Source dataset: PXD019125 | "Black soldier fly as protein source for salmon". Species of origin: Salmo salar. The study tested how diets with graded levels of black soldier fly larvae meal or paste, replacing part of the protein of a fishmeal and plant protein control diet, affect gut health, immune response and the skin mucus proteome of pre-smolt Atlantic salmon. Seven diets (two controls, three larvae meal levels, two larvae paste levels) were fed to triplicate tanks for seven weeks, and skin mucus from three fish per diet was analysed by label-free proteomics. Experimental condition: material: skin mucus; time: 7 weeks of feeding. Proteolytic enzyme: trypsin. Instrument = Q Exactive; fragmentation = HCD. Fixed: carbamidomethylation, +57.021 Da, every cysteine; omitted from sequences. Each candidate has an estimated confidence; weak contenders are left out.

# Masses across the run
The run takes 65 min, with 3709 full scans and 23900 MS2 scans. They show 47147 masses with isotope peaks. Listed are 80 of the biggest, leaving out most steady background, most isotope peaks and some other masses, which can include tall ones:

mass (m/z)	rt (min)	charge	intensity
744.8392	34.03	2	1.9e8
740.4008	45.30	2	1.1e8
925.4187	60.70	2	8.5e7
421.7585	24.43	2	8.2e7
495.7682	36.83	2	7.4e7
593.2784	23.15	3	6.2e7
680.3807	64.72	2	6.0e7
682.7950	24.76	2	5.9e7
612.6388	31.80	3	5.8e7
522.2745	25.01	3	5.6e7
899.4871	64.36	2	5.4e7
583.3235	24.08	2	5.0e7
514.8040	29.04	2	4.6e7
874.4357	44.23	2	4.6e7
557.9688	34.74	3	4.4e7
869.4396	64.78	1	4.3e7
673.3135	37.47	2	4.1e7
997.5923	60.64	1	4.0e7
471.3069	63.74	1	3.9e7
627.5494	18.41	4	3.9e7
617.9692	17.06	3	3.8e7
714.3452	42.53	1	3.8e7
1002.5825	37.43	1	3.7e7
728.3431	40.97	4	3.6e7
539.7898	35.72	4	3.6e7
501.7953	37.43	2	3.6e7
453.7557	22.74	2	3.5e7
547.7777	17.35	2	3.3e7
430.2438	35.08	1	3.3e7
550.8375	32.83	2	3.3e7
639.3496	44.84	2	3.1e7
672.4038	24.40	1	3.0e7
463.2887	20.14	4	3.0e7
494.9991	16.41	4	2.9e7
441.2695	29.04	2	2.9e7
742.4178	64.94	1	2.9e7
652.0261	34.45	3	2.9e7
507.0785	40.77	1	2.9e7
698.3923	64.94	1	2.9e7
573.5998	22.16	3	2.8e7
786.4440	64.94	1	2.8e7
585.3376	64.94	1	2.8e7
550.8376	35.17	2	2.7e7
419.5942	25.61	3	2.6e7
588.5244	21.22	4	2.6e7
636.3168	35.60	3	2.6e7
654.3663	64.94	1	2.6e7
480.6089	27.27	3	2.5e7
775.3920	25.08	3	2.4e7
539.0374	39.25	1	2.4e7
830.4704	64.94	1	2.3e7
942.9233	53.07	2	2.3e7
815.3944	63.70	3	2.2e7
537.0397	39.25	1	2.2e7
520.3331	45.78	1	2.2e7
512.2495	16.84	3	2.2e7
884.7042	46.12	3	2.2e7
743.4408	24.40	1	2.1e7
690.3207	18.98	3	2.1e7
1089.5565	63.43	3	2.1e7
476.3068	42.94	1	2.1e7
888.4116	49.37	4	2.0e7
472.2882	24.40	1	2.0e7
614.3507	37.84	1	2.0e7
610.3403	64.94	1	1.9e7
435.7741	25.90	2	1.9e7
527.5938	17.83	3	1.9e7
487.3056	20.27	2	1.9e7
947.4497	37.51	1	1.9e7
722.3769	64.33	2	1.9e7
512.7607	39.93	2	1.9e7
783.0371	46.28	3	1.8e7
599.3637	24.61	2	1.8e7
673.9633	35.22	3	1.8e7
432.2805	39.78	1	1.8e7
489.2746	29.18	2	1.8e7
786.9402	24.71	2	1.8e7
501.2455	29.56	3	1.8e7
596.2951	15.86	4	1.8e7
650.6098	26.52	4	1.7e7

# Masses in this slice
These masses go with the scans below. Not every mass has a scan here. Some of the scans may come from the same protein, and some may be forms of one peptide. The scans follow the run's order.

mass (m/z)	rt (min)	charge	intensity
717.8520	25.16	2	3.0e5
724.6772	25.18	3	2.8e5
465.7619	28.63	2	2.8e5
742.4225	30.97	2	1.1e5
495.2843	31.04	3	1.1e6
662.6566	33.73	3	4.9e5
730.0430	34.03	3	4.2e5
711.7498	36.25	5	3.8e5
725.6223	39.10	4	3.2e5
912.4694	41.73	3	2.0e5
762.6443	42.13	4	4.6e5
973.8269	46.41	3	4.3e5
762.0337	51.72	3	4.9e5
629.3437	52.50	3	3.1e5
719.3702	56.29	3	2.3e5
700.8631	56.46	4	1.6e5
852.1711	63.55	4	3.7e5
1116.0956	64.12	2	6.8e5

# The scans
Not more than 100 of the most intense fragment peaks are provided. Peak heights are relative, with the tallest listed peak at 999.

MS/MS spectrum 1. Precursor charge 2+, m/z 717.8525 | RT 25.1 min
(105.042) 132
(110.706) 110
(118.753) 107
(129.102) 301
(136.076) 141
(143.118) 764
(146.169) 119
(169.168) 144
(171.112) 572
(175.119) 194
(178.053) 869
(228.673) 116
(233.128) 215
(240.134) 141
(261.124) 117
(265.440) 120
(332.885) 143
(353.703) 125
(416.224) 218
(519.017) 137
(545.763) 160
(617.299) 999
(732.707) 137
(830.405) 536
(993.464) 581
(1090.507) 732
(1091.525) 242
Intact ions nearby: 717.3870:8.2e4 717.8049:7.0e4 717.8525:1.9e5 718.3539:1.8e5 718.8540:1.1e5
Assignments:
175.119,y1 +R
416.224,y4 +PGS
617.299,y6 +SN
830.405,y8 +NV
993.464,y9 +Y
1090.507,y10 +P
545.763,y10++
171.112,b2 +GI
240.134,b3-H2O
143.118,a2
233.128,internal PY-CO
261.124,internal PY
136.076,Imm-Y
Putative peptide: GISSPYNVSNPGSR, probability 99%

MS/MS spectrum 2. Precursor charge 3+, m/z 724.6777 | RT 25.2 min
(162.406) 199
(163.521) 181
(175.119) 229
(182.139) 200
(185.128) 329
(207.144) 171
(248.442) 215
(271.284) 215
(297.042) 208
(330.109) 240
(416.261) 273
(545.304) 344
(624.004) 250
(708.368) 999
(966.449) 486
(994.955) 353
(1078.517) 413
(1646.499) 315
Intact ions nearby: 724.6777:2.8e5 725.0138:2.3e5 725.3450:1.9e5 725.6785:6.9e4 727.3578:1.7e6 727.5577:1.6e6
Assignments:
175.119,y1 +R
416.261,y4 +AAV
545.304,y5 +E
708.368,y6 +Y
966.449,y8 +EE
185.128,b2 +LA
1078.517,b9
Putative peptide: LAEERYTSQQEEYEAAVR, probability 90%

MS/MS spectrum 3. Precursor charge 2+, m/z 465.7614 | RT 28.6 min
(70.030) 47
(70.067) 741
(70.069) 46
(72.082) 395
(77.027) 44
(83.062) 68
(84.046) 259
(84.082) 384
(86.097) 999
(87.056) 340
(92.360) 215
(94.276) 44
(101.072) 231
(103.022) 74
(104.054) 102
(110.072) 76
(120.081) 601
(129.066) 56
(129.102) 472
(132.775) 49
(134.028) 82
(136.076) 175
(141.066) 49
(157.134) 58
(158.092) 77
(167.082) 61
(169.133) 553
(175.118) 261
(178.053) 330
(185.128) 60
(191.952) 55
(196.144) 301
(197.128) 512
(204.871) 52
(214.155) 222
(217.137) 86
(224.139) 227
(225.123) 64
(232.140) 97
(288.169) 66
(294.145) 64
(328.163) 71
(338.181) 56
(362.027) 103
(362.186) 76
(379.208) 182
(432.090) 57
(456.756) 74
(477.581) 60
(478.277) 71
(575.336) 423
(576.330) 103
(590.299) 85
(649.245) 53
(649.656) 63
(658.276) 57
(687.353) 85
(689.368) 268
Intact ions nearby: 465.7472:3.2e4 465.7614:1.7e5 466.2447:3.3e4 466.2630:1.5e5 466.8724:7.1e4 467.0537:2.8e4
Assignments:
175.118,y1 +R
232.140,y2 +G
379.208,y3 +F
478.277,y4 +V
575.336,y5 +P
288.169,y5++
689.368,y6 +N
158.092,y1-NH3
362.186,y3-NH3
224.139,b2-H2O
225.123,b2-NH3
338.181,b3-H2O
101.072,a1
214.155,a2
456.756,parent-H2O++
169.133,internal PV-CO
197.128,internal PV
70.067,Imm-P
72.082,Imm-V
84.046,Imm-Q-NH3
86.097,Imm-L/I
87.056,Imm-N
120.081,Imm-F
Putative peptide: QLNPVFGR, probability 99%

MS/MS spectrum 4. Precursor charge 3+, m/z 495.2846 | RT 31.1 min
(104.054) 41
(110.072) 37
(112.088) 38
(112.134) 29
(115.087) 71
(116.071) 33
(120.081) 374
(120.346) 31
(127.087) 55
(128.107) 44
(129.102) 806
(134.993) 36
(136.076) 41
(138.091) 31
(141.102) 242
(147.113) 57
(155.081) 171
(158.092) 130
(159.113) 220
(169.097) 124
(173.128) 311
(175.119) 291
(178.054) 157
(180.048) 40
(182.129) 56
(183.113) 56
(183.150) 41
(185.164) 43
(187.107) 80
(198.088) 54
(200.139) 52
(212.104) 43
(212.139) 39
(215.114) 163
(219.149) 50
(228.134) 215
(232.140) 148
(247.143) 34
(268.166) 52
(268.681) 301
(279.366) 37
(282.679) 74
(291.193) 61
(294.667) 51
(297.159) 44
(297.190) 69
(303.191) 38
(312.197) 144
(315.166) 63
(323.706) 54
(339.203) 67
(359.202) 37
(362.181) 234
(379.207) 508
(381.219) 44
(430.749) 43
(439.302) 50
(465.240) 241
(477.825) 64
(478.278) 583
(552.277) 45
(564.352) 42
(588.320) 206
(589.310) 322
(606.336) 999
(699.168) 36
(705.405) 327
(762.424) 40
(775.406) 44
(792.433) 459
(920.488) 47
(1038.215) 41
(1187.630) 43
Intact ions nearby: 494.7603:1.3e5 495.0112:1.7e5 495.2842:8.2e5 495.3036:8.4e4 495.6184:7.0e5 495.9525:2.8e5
Assignments:
175.119,y1 +R
232.140,y2 +G
379.207,y3 +F
478.278,y4 +V
606.336,y5 +Q
705.405,y6 +V
792.433,y7 +S
920.488,y8 +Q
169.097,b2 +PA
297.190,b3 +K
564.352,b6 +GPL
282.679,b6++
158.092,y1-NH3
215.114,y2-NH3
362.181,y3-NH3
589.310,y5-NH3
775.406,y7-NH3
762.424,b8-NH3
381.219,b8-H2O++
430.749,b9-H2O++
141.102,a2
127.087,internal GP-CO
155.081,internal GP
159.113,internal SV-CO
187.107,internal SV
200.139,internal AK
219.149,internal VF-CO
228.134,internal VQ
247.143,internal VF
268.166,internal GPL
315.166,internal QSV
339.203,internal PLQ
112.088,Imm-R-NH3
120.081,Imm-F
Putative peptide: PAKGPLQSVQVFGR, probability 99%

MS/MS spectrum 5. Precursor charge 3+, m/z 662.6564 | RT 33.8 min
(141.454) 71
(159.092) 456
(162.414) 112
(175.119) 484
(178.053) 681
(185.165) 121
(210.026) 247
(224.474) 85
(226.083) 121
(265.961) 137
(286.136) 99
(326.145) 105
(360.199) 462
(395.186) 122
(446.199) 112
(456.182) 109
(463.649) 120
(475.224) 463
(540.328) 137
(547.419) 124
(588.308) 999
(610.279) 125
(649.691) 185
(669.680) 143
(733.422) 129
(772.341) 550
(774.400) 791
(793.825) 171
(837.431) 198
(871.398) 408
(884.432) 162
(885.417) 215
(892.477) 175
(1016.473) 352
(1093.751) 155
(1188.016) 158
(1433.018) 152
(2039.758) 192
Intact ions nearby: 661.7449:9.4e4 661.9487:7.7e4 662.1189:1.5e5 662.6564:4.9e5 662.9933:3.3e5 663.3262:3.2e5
Assignments:
175.119,y1 +R
360.199,y3 +NA
475.224,y4 +D
588.308,y5 +I
774.400,y6 +W
1016.473,y8 +NQ
772.341,b7
871.398,b8 +V
884.432,y7-H2O
885.417,y7-NH3
395.186,b3-H2O
610.279,b5-H2O
159.092,Imm-W
Putative peptide: HFQQSSGVVNQWIDNAR, probability 99%

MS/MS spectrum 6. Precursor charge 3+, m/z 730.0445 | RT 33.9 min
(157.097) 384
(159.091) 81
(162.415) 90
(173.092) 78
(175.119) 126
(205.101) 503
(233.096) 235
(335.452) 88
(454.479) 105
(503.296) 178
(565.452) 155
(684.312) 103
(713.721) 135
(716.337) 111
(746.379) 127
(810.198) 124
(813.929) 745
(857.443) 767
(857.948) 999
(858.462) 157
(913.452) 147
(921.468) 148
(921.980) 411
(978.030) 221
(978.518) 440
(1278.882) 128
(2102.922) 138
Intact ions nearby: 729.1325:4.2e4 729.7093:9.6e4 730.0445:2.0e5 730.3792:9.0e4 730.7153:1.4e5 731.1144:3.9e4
Assignments:
175.119,y1 +R
503.296,y4 +LQS
746.379,y7 +GAD
813.929,y15++
857.443,y16++ +S
921.468,y17++ +Q
978.030,y18++ +L
233.096,b2 +TM
205.101,a2
173.092,internal AT
857.948,y16++ iso1
Putative peptide: TMLQSPATVVRQEGADLQSR as its M+1 isotope, probability 90%

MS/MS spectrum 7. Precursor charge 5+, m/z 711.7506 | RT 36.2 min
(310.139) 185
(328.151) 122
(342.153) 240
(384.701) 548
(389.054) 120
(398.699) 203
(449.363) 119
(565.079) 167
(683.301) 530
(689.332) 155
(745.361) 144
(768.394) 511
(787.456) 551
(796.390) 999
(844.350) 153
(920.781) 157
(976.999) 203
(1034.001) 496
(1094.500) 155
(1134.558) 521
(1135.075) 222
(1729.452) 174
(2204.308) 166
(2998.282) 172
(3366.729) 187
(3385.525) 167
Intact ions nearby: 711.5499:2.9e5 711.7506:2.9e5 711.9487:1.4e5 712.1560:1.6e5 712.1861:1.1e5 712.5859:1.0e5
Assignments:
787.456,y7
1034.001,y18++
683.301,b6
342.153,b6++
796.390,b7 +L
398.699,b7++
768.394,a7
310.139,internal PTE-H2O
328.151,internal PTE
Putative peptide: HRATCGLPTEYSIDGYNAWRDSSKPSELLTK as its M+2 isotope, probability 55%

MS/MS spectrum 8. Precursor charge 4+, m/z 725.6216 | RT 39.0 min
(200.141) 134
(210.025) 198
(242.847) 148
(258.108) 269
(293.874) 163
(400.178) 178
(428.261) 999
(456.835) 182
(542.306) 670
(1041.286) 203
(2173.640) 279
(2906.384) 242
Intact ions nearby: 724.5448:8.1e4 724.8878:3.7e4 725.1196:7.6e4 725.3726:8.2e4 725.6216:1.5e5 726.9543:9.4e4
Assignments:
428.261,y4
542.306,y5 +N
258.108,b3 +AGE
Putative peptide: AGELTGKVEAEFHLVTSEEAEKNPVGR as its M+2 isotope, probability 60%

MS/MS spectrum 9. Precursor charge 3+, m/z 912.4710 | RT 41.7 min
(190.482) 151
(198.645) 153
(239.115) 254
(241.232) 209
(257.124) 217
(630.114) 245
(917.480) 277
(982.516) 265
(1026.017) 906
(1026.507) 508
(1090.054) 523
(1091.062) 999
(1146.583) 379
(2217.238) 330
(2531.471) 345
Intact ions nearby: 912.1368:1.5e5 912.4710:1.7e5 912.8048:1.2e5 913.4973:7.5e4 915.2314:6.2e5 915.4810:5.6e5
Assignments:
982.516,y18++
1026.017,y19++ +S
1090.054,y20++ +Q
1146.583,y21++ +L
Putative peptide: SVQQLQSMQSGIISSISGTTQRQNR as its M+1 isotope, probability 60%

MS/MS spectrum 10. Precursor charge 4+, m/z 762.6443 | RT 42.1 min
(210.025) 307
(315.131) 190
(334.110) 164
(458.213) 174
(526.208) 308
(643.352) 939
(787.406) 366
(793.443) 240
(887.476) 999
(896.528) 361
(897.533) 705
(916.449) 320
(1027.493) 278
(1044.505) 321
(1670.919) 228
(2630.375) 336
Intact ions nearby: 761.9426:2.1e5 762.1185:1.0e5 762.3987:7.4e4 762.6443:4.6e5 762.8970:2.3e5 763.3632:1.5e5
Assignments:
643.352,y6
787.406,y8 +GS
916.449,y9 +E
1044.505,y10 +Q
315.131,internal QEG
Putative peptide: KIGDKPISFELSVGNFGNVQEGSPQVSGR as its M+1 isotope, probability 55%

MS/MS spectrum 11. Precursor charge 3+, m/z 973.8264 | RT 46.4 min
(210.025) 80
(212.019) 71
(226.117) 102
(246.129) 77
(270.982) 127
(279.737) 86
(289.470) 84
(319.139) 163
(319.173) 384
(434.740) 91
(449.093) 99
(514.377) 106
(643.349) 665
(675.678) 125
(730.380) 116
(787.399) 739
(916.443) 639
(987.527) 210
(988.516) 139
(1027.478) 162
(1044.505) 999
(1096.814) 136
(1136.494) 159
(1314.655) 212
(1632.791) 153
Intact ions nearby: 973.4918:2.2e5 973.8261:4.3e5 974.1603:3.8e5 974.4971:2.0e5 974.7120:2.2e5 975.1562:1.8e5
Assignments:
319.173,y3 +SGR
643.349,y6 +PQV
730.380,y7 +S
787.399,y8 +G
916.443,y9 +E
1044.505,y10 +Q
1314.655,y13 +GNV
1632.791,y16 +GNF
987.527,b9
1027.478,y10-NH3
226.117,internal PQ
319.139,internal GNF
Putative peptide: IGDKPISFELSVGNFGNVQEGSPQVSGR as its M+1 isotope, probability 90%

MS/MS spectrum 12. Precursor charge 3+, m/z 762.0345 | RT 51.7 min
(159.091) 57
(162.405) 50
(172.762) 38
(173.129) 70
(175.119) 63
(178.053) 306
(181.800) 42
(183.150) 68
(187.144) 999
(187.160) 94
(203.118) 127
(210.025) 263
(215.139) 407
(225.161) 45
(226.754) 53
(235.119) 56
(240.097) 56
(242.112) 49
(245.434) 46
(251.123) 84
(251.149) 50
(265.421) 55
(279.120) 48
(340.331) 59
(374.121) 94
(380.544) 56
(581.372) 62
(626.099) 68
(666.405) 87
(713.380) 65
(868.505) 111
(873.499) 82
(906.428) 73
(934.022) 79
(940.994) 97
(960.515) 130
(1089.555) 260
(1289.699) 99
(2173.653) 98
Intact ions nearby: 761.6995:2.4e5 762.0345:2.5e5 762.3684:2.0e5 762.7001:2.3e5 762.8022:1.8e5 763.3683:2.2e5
Assignments:
581.372,y5
873.499,y7 +YE
960.515,y8 +S
1089.555,y9 +E
1289.699,y11 +TV
215.139,b2 +TL
187.144,a2
251.149,internal HL
374.121,internal DEE
Putative peptide: TLFMDEEQTVESYEHLALK as its M+1 isotope, probability 90%

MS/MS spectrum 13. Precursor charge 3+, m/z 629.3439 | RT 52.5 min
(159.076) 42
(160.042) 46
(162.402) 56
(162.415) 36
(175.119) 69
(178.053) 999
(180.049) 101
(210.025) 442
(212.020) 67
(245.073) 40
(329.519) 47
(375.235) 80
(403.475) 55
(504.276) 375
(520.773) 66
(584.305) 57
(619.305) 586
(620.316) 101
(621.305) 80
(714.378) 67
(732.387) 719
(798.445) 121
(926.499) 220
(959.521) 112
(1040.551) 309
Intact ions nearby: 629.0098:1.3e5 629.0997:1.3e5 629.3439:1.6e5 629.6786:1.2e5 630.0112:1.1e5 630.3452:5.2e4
Assignments:
175.119,y1 +R
375.235,y3 +IS
504.276,y4 +E
619.305,y5 +D
732.387,y6 +I
959.521,y8 +NI
159.076,b2 +TG
798.445,b7
926.499,b8 +Q
1040.551,b9 +N
520.773,b9++
714.378,y6-H2O
Putative peptide: TGQLRELQNIIDEISR as its M+1 isotope, probability 99%

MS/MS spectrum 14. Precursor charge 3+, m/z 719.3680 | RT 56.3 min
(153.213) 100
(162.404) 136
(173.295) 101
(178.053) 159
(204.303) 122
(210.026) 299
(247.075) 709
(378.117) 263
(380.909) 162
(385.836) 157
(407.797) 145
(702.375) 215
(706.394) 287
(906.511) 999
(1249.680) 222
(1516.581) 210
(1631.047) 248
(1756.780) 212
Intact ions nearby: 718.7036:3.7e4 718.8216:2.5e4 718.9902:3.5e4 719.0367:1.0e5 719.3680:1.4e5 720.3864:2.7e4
Assignments:
706.394,y5
906.511,y7 +SI
1249.680,y10 +ETI
247.075,b2 +MD
378.117,b3 +M
Putative peptide: MDMLLDSVETISIFQQKR as its M+2 isotope, probability 90%

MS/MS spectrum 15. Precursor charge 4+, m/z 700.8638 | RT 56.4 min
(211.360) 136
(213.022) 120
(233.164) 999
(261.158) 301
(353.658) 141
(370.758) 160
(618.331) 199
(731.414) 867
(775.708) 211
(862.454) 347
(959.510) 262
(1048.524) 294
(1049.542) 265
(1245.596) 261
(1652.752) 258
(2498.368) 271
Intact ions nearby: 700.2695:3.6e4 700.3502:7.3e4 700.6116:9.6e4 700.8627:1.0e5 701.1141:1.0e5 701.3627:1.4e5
Assignments:
618.331,y5
731.414,y6 +L
862.454,y7 +M
1048.524,y8 +W
261.158,b2 +FL
233.164,a2
Putative peptide: FLVEEPQHTIPDVFVWMLSNNKR as its M+1 isotope, probability 60%

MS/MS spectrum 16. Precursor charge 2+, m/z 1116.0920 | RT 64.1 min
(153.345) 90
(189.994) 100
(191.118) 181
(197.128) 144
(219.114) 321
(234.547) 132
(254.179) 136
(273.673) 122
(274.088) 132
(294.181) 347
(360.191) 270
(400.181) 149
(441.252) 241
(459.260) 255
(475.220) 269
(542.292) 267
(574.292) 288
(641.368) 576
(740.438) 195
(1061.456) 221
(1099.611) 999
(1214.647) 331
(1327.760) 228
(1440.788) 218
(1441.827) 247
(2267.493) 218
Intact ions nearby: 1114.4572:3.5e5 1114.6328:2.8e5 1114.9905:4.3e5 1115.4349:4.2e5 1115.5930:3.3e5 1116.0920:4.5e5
Assignments:
294.181,y2 +FK
441.252,y3 +F
542.292,y4 +T
641.368,y5 +V
740.438,y6 +V
1099.611,y9 +PYV
1214.647,y10 +D
1440.788,y12 +LI
219.114,b2 +AF
191.118,a2
360.191,internal PYV
400.181,internal IGDN
459.260,internal PYVV
475.220,internal DPYV
Putative peptide: AFIGDNTALIDPYVVVTFFK as its M+1 isotope, probability 85%

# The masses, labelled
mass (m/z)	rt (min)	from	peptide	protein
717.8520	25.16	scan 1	GISSPYNVSNPGSR	dspa
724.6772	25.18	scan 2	LAEERYTSQQEEYEAAVR	dspa
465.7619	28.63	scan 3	QLNPVFGR	fer1l6
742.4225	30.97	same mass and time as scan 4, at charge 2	PAKGPLQSVQVFGR	RS16
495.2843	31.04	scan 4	PAKGPLQSVQVFGR	RS16
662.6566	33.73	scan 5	HFQQSSGVVNQWIDNAR	dspa
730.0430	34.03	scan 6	TMLQSPATVVRQEGADLQSR as its M+1 isotope	dspa
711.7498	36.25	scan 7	HRATCGLPTEYSIDGYNAWRDSSKPSELLTK as its M+2 isotope (uncertain)	fer1l6, if the peptide is right
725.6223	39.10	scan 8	AGELTGKVEAEFHLVTSEEAEKNPVGR as its M+2 isotope (uncertain)	fer1l6, if the peptide is right
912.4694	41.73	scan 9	SVQQLQSMQSGIISSISGTTQRQNR as its M+1 isotope (uncertain)	dspa, if the peptide is right
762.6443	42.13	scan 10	KIGDKPISFELSVGNFGNVQEGSPQVSGR as its M+1 isotope (uncertain)	fer1l6, if the peptide is right
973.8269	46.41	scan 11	IGDKPISFELSVGNFGNVQEGSPQVSGR as its M+1 isotope	fer1l6
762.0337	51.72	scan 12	TLFMDEEQTVESYEHLALK as its M+1 isotope	fer1l6
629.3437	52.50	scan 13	TGQLRELQNIIDEISR as its M+1 isotope	dspa
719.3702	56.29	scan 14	MDMLLDSVETISIFQQKR as its M+2 isotope	fer1l6
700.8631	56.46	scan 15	FLVEEPQHTIPDVFVWMLSNNKR as its M+1 isotope (uncertain)	fer1l6, if the peptide is right
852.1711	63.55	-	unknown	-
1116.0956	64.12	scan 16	AFIGDNTALIDPYVVVTFFK as its M+1 isotope	fer1l6

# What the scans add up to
- Scans 1, 2, 5, 6 and 13: 5 peptides of Desmoplakin isoform X1 (dspa, A0A1S3LXV6). These scans cover residues 288-303, 922-938, 1015-1034, 1159-1176 and 2689-2702 of its 2742 residues. Scan 9 may belong here too.
- Scans 3, 11, 12, 14 and 16: 5 peptides of Fer-1-like protein 6 (fer1l6, A0ABM3DPY6). These scans cover residues 289-308, 515-542, 1408-1415, 1518-1536 and 1736-1753 of its 1860 residues. Scans 7, 8, 10 and 15 may belong here too.